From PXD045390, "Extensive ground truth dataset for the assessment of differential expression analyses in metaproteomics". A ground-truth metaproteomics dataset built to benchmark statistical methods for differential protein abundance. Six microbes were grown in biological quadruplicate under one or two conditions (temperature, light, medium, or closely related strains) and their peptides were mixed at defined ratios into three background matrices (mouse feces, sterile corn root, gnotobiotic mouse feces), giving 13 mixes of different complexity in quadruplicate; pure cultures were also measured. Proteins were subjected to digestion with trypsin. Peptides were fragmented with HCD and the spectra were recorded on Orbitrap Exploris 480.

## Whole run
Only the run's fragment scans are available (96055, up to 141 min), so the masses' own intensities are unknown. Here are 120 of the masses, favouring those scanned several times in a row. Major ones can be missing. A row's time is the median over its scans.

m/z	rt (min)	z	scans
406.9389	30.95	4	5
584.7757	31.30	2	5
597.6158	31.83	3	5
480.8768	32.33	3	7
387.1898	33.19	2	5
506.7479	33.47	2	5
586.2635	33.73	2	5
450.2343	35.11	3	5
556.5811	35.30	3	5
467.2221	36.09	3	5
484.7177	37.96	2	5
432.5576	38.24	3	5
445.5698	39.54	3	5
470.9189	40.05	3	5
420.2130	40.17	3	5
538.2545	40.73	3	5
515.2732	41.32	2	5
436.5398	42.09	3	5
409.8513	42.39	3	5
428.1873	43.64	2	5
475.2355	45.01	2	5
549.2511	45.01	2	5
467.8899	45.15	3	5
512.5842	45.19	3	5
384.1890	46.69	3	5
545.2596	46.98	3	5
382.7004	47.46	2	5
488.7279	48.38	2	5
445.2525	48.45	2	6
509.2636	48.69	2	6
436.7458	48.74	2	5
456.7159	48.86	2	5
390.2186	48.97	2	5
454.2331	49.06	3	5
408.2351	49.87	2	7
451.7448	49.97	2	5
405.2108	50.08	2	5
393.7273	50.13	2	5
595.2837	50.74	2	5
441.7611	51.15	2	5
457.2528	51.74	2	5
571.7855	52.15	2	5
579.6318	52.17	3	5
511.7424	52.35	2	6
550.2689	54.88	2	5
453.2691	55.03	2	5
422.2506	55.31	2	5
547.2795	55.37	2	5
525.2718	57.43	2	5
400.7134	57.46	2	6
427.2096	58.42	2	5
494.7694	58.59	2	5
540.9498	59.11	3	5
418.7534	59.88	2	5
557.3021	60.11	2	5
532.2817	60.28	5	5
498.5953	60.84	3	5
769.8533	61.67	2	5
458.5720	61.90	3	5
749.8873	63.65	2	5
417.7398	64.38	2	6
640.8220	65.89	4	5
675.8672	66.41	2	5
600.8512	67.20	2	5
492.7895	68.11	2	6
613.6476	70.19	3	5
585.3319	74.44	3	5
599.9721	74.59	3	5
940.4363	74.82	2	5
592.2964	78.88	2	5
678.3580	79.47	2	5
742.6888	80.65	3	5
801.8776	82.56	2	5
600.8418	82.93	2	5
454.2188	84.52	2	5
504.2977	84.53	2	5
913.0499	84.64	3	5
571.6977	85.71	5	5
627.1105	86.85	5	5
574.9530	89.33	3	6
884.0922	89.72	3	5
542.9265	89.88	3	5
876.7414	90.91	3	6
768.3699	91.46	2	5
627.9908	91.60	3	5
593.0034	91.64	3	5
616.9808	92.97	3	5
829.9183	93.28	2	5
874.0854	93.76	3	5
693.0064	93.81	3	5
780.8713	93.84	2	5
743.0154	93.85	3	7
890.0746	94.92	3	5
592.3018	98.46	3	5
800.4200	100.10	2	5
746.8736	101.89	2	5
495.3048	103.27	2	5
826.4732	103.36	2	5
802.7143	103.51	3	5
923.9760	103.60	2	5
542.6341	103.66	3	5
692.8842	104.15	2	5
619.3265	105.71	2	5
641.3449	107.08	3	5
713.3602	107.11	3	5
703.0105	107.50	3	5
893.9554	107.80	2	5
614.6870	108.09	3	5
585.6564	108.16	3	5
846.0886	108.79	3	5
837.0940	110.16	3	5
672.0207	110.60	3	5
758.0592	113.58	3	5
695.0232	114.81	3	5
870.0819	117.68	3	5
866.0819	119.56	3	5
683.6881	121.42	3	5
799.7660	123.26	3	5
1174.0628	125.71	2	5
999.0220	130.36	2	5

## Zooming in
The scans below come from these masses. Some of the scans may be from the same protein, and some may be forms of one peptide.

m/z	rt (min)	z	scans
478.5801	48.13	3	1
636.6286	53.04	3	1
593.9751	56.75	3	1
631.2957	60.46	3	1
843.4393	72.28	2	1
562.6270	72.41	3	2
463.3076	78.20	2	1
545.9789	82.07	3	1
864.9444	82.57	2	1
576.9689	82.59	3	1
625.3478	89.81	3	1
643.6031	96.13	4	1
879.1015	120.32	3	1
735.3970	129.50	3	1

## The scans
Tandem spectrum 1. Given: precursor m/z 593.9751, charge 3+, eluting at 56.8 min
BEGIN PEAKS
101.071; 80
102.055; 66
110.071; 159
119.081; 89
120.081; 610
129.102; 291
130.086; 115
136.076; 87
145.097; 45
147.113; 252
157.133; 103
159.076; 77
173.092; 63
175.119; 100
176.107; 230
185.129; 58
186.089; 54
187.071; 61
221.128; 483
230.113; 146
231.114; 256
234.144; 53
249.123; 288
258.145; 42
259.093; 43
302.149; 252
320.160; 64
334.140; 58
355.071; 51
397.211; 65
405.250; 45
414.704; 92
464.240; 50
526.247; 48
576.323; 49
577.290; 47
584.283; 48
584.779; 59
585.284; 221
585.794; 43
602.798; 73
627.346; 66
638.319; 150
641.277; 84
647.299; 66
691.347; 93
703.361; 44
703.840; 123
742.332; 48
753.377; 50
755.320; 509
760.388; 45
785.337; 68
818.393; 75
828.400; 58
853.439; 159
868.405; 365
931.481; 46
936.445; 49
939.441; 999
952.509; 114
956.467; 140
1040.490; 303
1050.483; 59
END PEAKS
Potential peptides:
  IDRLEPEVHDAMVQK | 0.99
Protein: GTPase HflX (hflX, Q1MGZ0, Rhizobium johnstonii)
Ions assigned:
y1-H2O+: 129.102
y1+: 147.113
immonium H: 110.071
b7+: 853.439
b11++: 638.319
b12++: 703.840
y1-NH3+: 130.086
b8+: 952.509
y6+: 691.347
y7++: 414.704
immonium Q: 101.071
b10++: 602.798
b5+: 627.346
immonium E: 102.055
y7+: 828.400
b13++: 753.377
y8++: 464.240
y5+: 576.323
y10++: 577.290
y2-NH3+: 258.145
Apparently also in the isolation window: FTAINDEYSK [z=2] - y2+ 234.144, b2+ 249.123, b3+ 320.160, y3+ 397.211, y4+ 526.247, y5+ 641.277, y6+ 755.320, y7+ 868.405, y8+ 939.441, y9+ 1040.490

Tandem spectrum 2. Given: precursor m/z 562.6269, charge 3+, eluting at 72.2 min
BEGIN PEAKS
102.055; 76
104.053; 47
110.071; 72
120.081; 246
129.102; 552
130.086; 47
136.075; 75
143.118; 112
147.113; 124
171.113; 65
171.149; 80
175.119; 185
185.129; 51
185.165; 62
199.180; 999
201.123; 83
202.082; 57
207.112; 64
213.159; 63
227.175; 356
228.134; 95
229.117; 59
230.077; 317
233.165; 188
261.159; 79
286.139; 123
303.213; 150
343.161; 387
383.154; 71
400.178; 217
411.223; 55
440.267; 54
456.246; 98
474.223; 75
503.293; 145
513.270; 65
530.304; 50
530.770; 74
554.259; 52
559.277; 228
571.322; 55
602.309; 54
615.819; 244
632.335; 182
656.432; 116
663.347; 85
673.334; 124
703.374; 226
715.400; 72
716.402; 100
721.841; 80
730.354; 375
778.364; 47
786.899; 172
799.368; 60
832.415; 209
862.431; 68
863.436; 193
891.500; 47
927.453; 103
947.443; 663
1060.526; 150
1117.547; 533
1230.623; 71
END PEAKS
Potential peptides:
  ILNDLGIDEAEAEKR | 0.99
Protein: GTPase HflX (hflX, Q1MGZ0, Rhizobium johnstonii)
Ions assigned:
a2+: 199.180
y8+: 947.443
y10+: 1117.547
int. LND: 343.161
y13++: 730.354
b2+: 227.175
int. ND: 230.077
y11++: 615.819
y10++: 559.277
y6+: 703.374
y7+: 832.415
y1+: 175.119
y5+: 632.335
y14++: 786.899
y9+: 1060.526
y2+: 303.213
y4+: 503.293
y12++: 673.334
int. DLG: 286.139
int. LG-CO: 143.118
b4+: 456.246
int. LN: 228.134
int. DL-CO: 201.123
y13-NH3++: 721.841
immonium E: 102.055
y8++: 474.223
y9++: 530.770
y11+: 1230.623
int. LG: 171.113
int. DL: 229.117
int. ND-CO: 202.082

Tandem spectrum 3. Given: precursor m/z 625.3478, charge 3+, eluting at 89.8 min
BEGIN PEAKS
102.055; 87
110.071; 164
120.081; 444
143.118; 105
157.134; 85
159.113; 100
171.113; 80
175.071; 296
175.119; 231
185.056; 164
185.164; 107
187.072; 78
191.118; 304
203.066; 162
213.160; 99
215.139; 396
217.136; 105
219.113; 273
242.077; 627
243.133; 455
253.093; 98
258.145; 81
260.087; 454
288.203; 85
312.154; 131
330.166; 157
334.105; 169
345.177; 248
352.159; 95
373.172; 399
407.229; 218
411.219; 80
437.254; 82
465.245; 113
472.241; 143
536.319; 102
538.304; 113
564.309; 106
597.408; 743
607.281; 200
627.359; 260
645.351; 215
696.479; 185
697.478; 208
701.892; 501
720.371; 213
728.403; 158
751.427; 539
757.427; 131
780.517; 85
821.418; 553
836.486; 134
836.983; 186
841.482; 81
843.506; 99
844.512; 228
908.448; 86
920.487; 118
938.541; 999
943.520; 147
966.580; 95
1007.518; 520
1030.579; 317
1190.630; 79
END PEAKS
Potential peptides:
  DSGLVIVDHPLTPVQQR | 0.90
Protein: GTPase HflX (hflX, Q1MGZ0, Rhizobium johnstonii)
Ions assigned:
y8+: 938.541
b3-H2O+: 242.077
y13++: 751.427
y12++: 701.892
b3+: 260.087
b4+: 373.172
a2+: 175.071
y5+: 627.359
a4+: 345.177
y1+: 175.119
y11++: 645.351
y15++ 13C: 836.983
b2-H2O+: 185.056
immonium H: 110.071
b2+: 203.066
y6+: 728.403
b5+: 472.241
y15++: 836.486
y9++: 538.304
int. IVDH: 465.245
int. VDH: 352.159
int. SGL: 258.145
y7+: 841.482
y10+: 1190.630
Apparently also in the isolation window: LESVTLDM(ox)LGR [z=2] - b2+ 243.133, b3+ 330.166, y6+ 720.371, y7+ 821.418, y8+ 920.487, y9+ 1007.518

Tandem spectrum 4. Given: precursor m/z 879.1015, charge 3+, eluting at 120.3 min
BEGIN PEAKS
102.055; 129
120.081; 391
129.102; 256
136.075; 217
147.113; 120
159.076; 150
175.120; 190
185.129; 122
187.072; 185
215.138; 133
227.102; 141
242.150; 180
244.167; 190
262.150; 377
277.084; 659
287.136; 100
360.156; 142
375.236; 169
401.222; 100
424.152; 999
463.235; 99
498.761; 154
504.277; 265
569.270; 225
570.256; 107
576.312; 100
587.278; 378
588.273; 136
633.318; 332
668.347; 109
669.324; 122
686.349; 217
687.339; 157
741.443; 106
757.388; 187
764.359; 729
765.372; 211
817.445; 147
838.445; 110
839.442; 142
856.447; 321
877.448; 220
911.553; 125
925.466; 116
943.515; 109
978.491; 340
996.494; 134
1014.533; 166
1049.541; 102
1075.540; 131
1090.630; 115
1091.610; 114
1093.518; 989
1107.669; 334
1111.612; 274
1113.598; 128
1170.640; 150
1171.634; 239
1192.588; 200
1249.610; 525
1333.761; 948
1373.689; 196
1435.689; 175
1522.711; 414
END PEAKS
Potential peptides:
  SAGASNVVAVSAVSGEGVDTLMEEISR | 0.99
Protein: GTPase HflX (hflX, Q1MGZ0, Rhizobium johnstonii)
Ions assigned:
y9+: 1093.518
y6+: 764.359
y11+: 1249.610
y14+: 1522.711
b7+: 587.278
y2+: 262.150
y8+: 978.491
y5+: 633.318
b10+: 856.447
y4+: 504.277
b7-H2O+: 569.270
y7+: 877.448
b8+: 686.349
y10+: 1192.588
y1+: 175.120
b9+: 757.388
int. GE: 187.072
y13+: 1435.689
y3+: 375.236
b12+: 1014.533
b2+: 159.076
b10-NH3+: 839.442
b12-H2O+: 996.494
int. TL: 215.138
immonium E: 102.055
b13+: 1113.598
b8-NH3+: 669.324
b11-H2O+: 925.466
b10-H2O+: 838.445
b8-H2O+: 668.347
b7-NH3+: 570.256
b4+: 287.136

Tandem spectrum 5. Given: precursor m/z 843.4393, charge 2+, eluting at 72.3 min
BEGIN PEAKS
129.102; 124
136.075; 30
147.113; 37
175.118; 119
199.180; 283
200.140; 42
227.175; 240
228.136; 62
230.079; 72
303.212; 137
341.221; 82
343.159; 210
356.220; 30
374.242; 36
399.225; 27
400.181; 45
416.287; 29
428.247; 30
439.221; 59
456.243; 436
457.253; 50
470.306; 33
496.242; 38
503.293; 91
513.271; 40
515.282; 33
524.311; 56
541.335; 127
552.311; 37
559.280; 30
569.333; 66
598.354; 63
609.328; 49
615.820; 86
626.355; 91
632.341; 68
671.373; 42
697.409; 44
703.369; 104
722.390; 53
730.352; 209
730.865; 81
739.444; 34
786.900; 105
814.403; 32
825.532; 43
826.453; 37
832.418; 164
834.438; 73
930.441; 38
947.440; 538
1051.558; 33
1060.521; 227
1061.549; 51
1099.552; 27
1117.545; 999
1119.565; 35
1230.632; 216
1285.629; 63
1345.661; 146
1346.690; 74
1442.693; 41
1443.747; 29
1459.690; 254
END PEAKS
Same neutral mass as scan 2, at another charge and at about the same time. Recurring here: scan 2's y8+, y9+, y10+, y10++, y11+, y11++, y13++ and y14++.
Potential peptides:
  ILNDLGIDEAEAEKR | 0.99
Protein: GTPase HflX (hflX, Q1MGZ0, Rhizobium johnstonii)
Ions assigned:
y10+: 1117.545
y8+: 947.440
b4+: 456.243
a2+: 199.180
y13+: 1459.690
b2+: 227.175
y9+: 1060.521
y11+: 1230.632
int. LND: 343.159
y13++: 730.352
y7+: 832.418
y12+: 1345.661
y2+: 303.212
a5+: 541.335
y1+: 175.118
y14++: 786.900
y6+: 703.369
b6+: 626.355
y4+: 503.293
y11++: 615.820
b3+: 341.221
p-H2O++: 834.438
int. ND: 230.079
y5+: 632.341
b5+: 569.333
a6+: 598.354
int. LN: 228.136
b4-NH3+: 439.221
b6-NH3+: 609.328
int. NDLG: 400.181
int. LN-CO: 200.140
y13-NH3+: 1442.693
b5-NH3+: 552.311
b7+: 739.444
y7-H2O+: 814.403
a4+: 428.247
y10++: 559.280
int. DLGI: 399.225
y10-H2O+: 1099.552

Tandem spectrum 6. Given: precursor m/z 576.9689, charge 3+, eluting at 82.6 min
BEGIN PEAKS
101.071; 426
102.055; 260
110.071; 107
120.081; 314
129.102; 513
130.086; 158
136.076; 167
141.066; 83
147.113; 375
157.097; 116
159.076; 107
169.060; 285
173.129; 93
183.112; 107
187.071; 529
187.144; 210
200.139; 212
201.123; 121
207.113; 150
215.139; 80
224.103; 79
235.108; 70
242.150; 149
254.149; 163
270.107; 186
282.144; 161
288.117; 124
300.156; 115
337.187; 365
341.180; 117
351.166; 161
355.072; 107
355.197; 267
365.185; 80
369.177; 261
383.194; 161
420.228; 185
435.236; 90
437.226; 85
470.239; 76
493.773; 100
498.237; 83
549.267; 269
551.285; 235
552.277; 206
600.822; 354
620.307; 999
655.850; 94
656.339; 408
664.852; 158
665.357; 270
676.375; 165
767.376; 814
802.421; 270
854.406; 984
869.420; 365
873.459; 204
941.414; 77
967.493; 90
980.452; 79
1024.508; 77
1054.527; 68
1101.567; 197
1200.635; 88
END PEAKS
Potential peptides:
  EGTLQVDLAHLNYQK | 0.99
Protein: GTPase HflX (hflX, Q1MGZ0, Rhizobium johnstonii)
Ions assigned:
b2+: 187.071
y1-H2O+: 129.102
immonium Q: 101.071
y11-NH3++: 656.339
y1+: 147.113
y10++: 600.822
b2-H2O+: 169.060
y5+: 665.357
y6+: 802.421
a1+: 102.055
y9++: 551.285
y4+: 552.277
y7+: 873.459
y9+: 1101.567
b3-H2O+: 270.107
immonium Y: 136.076
b4-H2O+: 383.194
y1-NH3+: 130.086
y11++: 664.852
b3+: 288.117
a2+: 159.076
immonium H: 110.071
y8++: 493.773
y11-H2O++: 655.850
y10+: 1200.635
Apparently also in the isolation window: EGLSFAEC(cam)LK [z=2] - b3+ 300.156, y3+ 420.228, y4+ 549.267, y5+ 620.307, y6+ 767.376, y7+ 854.406, y8+ 967.493, y9+ 1024.508

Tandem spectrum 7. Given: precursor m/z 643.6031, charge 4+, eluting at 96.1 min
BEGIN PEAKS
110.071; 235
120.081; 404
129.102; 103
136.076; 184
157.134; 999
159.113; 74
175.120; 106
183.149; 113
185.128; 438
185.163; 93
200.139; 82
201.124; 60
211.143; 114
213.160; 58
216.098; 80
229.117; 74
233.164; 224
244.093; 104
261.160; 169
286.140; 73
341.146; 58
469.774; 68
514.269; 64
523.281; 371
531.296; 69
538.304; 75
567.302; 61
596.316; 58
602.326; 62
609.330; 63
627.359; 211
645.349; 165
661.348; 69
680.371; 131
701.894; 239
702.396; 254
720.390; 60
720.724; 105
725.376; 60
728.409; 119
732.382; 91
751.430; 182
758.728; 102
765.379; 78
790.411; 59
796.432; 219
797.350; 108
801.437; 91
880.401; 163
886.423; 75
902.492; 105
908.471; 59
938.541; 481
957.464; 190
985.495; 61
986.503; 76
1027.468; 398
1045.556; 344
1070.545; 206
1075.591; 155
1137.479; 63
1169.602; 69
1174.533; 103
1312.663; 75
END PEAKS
Against scan 3, this peptide measures about 697.36 Da heavier. The peaks in common include scan 3's y1+, y5+, y6+, y8+, y9++, y11++, y12++ and y13++. Moved by the same mass: that scan's b3+ to 957.464 (b9+ here), b4+ to 1070.545 (b10+ here), b5+ to 1169.602 (b11+ here).
Potential peptides:
  ALLDERDSGLVIVDHPLTPVQQR | 0.99
Protein: GTPase HflX (hflX, Q1MGZ0, Rhizobium johnstonii)
Ions assigned:
a2+: 157.134
y8+: 938.541
b2+: 185.128
y12++ 13C: 702.396
y12++: 701.894
immonium H: 110.071
y21+++: 796.432
y5+: 627.359
b10+: 1070.545
b9+: 957.464
y13++: 751.430
y11++: 645.349
y9+: 1075.591
b6-H2O+: 680.371
y6+: 728.409
int. PL: 211.143
int. PL-CO: 183.149
y1+: 175.120
y19+++ 13C: 720.724
y20+++: 758.728
int. LV-CO: 185.163
y9++: 538.304
int. LD: 229.117
b11+: 1169.602
y8++: 469.774
int. LD-CO: 201.124
y19+++: 720.390
int. LV: 213.160

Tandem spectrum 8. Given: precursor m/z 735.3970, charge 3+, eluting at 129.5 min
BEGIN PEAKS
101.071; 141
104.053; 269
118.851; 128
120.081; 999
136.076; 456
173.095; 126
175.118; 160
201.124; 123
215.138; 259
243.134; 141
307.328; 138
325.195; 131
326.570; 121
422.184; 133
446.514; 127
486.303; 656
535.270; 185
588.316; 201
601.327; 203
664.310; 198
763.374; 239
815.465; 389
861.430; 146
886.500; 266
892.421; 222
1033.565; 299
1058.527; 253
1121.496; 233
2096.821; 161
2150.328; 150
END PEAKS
Potential peptides:
  ITGAGVLAEDMLFATLDPTLR | 0.90
Protein: GTPase HflX (hflX, Q1MGZ0, Rhizobium johnstonii)
Ions assigned:
immonium F: 120.081
y4+: 486.303
y7+: 815.465
y9+: 1033.565
immonium M: 104.053
y8+: 886.500
b2+: 215.138
b11+: 1058.527
y5+: 601.327
y1+: 175.118

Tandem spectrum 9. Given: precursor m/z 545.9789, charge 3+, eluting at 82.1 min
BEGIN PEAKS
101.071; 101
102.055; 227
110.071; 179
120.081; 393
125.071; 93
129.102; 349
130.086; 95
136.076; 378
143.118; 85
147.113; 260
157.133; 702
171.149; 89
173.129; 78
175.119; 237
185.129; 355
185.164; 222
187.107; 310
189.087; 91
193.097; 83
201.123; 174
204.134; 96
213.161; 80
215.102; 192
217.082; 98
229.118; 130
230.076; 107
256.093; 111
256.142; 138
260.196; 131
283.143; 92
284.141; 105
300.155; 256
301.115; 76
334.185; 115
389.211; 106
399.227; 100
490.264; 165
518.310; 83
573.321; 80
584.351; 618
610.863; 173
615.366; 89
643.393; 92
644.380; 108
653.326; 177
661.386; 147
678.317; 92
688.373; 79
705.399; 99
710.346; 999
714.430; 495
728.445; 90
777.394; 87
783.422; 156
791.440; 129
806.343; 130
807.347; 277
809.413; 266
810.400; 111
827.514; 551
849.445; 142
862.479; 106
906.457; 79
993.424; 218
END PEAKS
Potential peptides:
  VPHPIVALVGYTNAGK | 0.99
Protein: GTPase HflX (hflX, Q1MGZ0, Rhizobium johnstonii)
Ions assigned:
y7+: 710.346
b8+: 827.514
b7+: 714.430
immonium Y: 136.076
y1-H2O+: 129.102
y2-NH3+: 187.107
y8+: 809.413
y1+: 147.113
immonium H: 110.071
y6+: 653.326
y5+: 490.264
b3+: 334.185
y4+: 389.211
y2+: 204.134
y1-NH3+: 130.086
b6+: 643.393
int. PHPIVA: 615.366

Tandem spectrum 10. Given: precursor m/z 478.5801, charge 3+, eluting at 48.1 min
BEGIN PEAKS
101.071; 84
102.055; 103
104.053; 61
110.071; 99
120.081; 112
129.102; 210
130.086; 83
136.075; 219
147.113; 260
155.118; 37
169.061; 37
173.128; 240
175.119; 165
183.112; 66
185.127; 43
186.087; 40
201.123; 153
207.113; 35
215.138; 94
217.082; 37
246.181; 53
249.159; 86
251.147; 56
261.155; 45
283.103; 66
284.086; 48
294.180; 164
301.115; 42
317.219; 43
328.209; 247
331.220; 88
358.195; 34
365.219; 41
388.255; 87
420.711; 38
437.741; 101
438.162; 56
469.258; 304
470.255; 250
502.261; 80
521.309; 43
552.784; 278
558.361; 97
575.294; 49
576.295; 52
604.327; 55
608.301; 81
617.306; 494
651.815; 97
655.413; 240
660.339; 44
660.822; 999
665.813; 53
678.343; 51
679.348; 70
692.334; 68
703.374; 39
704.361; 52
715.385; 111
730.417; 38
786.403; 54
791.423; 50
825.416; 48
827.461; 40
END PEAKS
Potential peptides:
  LSETEATELERR | 0.99
Protein: GTPase HflX (hflX, Q1MGZ0, Rhizobium johnstonii)
Ions assigned:
y11++: 660.822
y10++: 617.306
y9++: 552.784
a2+: 173.128
y1+: 175.119
b2+: 201.123
immonium E: 102.055
y7++: 437.741
y11-H2O++: 651.815
y2+: 331.220
y10-H2O++: 608.301
y8++: 502.261
b2-H2O+: 183.112
y6-NH3+: 786.403

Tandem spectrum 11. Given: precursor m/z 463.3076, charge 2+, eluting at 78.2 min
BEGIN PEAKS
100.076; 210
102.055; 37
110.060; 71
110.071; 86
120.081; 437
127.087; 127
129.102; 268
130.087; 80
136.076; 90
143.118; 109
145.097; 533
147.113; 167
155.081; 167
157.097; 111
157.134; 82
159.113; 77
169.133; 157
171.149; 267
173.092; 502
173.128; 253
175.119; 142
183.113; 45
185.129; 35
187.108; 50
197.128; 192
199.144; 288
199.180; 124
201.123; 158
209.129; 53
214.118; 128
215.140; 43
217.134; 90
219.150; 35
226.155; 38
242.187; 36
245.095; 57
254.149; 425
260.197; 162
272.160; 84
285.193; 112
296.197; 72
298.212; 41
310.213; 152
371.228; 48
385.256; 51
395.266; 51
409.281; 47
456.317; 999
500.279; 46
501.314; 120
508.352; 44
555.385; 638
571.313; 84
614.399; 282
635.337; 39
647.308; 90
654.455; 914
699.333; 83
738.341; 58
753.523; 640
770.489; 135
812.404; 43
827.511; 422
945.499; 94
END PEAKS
Potential peptides:
  ATVVVPVLK | 0.99
Protein: GTPase HflX (hflX, Q1MGZ0, Rhizobium johnstonii)
Ions assigned:
y4+: 456.317
y6+: 654.455
y7+: 753.523
y5+: 555.385
a2+: 145.097
b2+: 173.092
b3-H2O+: 254.149
int. VV: 199.144
y1-H2O+: 129.102
int. VV-CO: 171.149
int. TV-CO: 173.128
int. VP: 197.128
b2-H2O+: 155.081
y1+: 147.113
y2+: 260.197
int. TV: 201.123
int. VP-CO: 169.133
int. PVL: 310.213
b3+: 272.160
y1-NH3+: 130.087
int. VVP: 296.197
int. VVVP: 395.266
b4+: 371.228
int. VPVL: 409.281
int. TV-H2O: 183.113
int. VVV: 298.212
y2-H2O+: 242.187

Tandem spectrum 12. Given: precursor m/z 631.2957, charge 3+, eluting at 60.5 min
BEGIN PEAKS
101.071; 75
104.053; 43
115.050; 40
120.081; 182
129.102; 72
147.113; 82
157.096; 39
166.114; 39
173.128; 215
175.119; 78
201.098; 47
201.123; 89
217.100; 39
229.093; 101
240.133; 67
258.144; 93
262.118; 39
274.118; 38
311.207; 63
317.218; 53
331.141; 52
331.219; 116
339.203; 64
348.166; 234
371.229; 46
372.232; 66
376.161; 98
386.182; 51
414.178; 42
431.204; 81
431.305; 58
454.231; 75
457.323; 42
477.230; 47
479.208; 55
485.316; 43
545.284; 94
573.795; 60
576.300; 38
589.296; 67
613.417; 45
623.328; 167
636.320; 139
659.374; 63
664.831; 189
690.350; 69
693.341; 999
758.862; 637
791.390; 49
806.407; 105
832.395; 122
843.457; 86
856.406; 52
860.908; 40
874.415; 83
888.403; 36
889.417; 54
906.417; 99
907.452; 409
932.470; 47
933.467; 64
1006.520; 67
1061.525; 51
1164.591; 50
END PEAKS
Potential peptides:
  GGGGFMGGPGETQIEADRR | 0.99
Protein: GTPase HflX (hflX, Q1MGZ0, Rhizobium johnstonii)
Ions assigned:
y13++: 693.341
y14++: 758.862
a5+: 348.166
y12++: 664.831
immonium F: 120.081
y11++: 636.320
y15++: 832.395
y2+: 331.219
b4+: 229.093
b5+: 376.161
y1+: 175.119
immonium Q: 101.071
y17++: 889.417
a4+: 201.098
immonium M: 104.053
b2+: 115.050
y16++: 860.908
int. GGF: 262.118
y2++: 166.114
Apparently also in the isolation window: KLATEDESIDTTDEIGR [z=3] - y5+ 589.296, y7+ 791.390, b8+ 874.415, y8+ 906.417

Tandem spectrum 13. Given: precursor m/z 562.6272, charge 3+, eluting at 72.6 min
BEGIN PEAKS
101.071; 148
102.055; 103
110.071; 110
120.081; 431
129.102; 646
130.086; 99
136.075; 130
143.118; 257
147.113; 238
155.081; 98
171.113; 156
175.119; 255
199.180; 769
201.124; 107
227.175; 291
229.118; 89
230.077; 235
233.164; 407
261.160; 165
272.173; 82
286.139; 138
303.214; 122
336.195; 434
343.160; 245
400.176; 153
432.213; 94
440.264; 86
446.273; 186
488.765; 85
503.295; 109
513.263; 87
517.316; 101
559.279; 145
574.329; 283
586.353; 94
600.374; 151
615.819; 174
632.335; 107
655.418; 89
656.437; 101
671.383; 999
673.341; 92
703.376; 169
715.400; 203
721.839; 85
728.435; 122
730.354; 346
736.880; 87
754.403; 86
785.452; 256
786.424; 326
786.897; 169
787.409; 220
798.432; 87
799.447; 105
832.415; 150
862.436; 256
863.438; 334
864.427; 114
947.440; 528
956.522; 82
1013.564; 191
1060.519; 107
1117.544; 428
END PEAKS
The same precursor as scan 2 and at about the same time. Recurring here: scan 2's y8+, y9+, y10+, y10++, y11++, y12++, y13++ and y14++.
Potential peptides:
  ILNDLGIDEAEAEKR | 0.99
Protein: GTPase HflX (hflX, Q1MGZ0, Rhizobium johnstonii)
Ions assigned:
a2+: 199.180
y8+: 947.440
y10+: 1117.544
y13++: 730.354
b2+: 227.175
y1+: 175.119
int. LND: 343.160
y11++: 615.819
y6+: 703.376
y14++: 786.897
y7+: 832.415
y10++: 559.279
int. DLG: 286.139
y2+: 303.214
y4+: 503.295
y9+: 1060.519
y5+: 632.335
immonium E: 102.055
y12++: 673.341
y13-NH3++: 721.839
Apparently also in the isolation window: KLSGTIQGIDPGAGLTR [z=3] - y4+ 446.273, y6+ 574.329, b6+ 600.374, y7+ 671.383, b8+ 785.452, y10+ 956.522, b10+ 1013.564

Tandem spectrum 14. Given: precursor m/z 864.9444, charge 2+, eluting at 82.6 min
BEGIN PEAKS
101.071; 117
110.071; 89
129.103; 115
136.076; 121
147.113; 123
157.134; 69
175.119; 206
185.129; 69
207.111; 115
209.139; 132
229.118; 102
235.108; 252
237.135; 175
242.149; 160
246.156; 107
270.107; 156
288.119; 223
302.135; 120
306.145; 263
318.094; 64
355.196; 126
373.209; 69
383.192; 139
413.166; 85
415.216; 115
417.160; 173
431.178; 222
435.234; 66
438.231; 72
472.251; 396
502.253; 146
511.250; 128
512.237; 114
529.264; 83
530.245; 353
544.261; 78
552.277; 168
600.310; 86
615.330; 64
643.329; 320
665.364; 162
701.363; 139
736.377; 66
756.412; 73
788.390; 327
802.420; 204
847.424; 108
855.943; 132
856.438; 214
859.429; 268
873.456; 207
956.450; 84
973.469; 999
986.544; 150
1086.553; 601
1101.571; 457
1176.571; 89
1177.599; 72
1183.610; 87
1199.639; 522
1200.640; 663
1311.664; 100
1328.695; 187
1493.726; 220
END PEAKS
Same neutral mass as scan 6, at another charge and at about the same time. The peaks in common include scan 6's b3+, y1+, y4+, y5+, y6+, y7+, y9+ and y10+.
Potential peptides:
  EGTLQVDLAHLNYQK | 0.99
Protein: GTPase HflX (hflX, Q1MGZ0, Rhizobium johnstonii)
Ions assigned:
y10+: 1200.640
y9+: 1101.571
b3+: 288.119
b8+: 856.438
y7+: 873.456
y6+: 802.420
y11+: 1328.695
y4+: 552.277
y5+: 665.364
b3-H2O+: 270.107
y8+: 986.544
b4-H2O+: 383.192
p-H2O++: 855.943
b5-H2O+: 511.250
y1+: 147.113
immonium Y: 136.076
immonium Q: 101.071
y1-H2O+: 129.103
b5-NH3+: 512.237
y11-NH3+: 1311.664
immonium H: 110.071
y10-NH3+: 1183.610
b5+: 529.264
b11+: 1177.599
y3+: 438.231
Apparently also in the isolation window: LDSDVLINASTQPEAR [z=2] - y1+ 175.119, b2+ 229.118, y2+ 246.156, b4+ 431.178, y4+ 472.251, b5+ 530.245, y5+ 600.310, b6+ 643.329, b7+ 756.412, y7+ 788.390, y8+ 859.429, y9+ 973.469, y10+ 1086.553, y11+ 1199.639

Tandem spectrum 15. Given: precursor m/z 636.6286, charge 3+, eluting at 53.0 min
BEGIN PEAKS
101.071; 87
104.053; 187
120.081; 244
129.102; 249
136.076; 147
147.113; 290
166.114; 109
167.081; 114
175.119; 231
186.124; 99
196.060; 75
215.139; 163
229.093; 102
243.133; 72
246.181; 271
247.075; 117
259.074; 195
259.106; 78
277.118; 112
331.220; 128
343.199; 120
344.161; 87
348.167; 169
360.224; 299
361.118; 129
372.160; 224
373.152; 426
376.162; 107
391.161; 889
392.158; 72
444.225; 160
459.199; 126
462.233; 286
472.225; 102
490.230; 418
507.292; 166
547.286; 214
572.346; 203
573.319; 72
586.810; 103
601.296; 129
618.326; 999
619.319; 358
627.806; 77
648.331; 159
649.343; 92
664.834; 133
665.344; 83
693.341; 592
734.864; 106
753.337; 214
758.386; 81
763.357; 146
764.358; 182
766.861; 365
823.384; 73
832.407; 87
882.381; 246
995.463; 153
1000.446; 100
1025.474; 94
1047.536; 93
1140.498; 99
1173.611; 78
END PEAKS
Relative to scan 12, the neutral mass is about 16.00 Da heavier. Shared peaks include that scan's b4+, b5+, y1+, y2+, y2++, y12++ and y13++. Moved by the same mass, divided by the ion's charge: that scan's y14++ to 766.861.
Potential peptides:
  GGGGFM(ox)GGPGETQIEADRR | 0.90
Protein: GTPase HflX (hflX, Q1MGZ0, Rhizobium johnstonii)
Ions assigned:
y13++: 693.341
y14++: 766.861
immonium F: 120.081
y1+: 175.119
immonium M: 104.053
a5+: 348.167
y12++: 664.834
y2+: 331.220
b6-CH4SO+: 459.199
y2++: 166.114
b5+: 376.162
y14-CH4SO++: 734.864
b4+: 229.093
immonium Q: 101.071
y11-NH3++: 627.806

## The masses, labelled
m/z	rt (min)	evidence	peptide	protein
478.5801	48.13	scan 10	LSETEATELERR	hflX
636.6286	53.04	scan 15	GGGGFM(ox)GGPGETQIEADRR	hflX
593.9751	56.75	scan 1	IDRLEPEVHDAMVQK	hflX
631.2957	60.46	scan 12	GGGGFMGGPGETQIEADRR	hflX
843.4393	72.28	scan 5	ILNDLGIDEAEAEKR	hflX
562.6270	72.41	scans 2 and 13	ILNDLGIDEAEAEKR	hflX
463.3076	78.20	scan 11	ATVVVPVLK	hflX
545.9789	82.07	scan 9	VPHPIVALVGYTNAGK	hflX
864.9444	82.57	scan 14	EGTLQVDLAHLNYQK	hflX
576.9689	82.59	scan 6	EGTLQVDLAHLNYQK	hflX
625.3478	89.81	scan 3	DSGLVIVDHPLTPVQQR	hflX
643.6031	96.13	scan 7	ALLDERDSGLVIVDHPLTPVQQR	hflX
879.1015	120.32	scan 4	SAGASNVVAVSAVSGEGVDTLMEEISR	hflX
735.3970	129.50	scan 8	ITGAGVLAEDMLFATLDPTLR	hflX

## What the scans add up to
- Scans 1, 2, 3, 4, 5, 6, 7, 8, 9, 10, 11, 12, 13, 14 and 15: 11 peptides of GTPase HflX (hflX, Q1MGZ0, Rhizobium johnstonii). These scans cover residues 3-11, 72-94, 123-137, 152-170, 200-215, 222-242, 306-320, 328-369 and 416-427 of its 441 residues.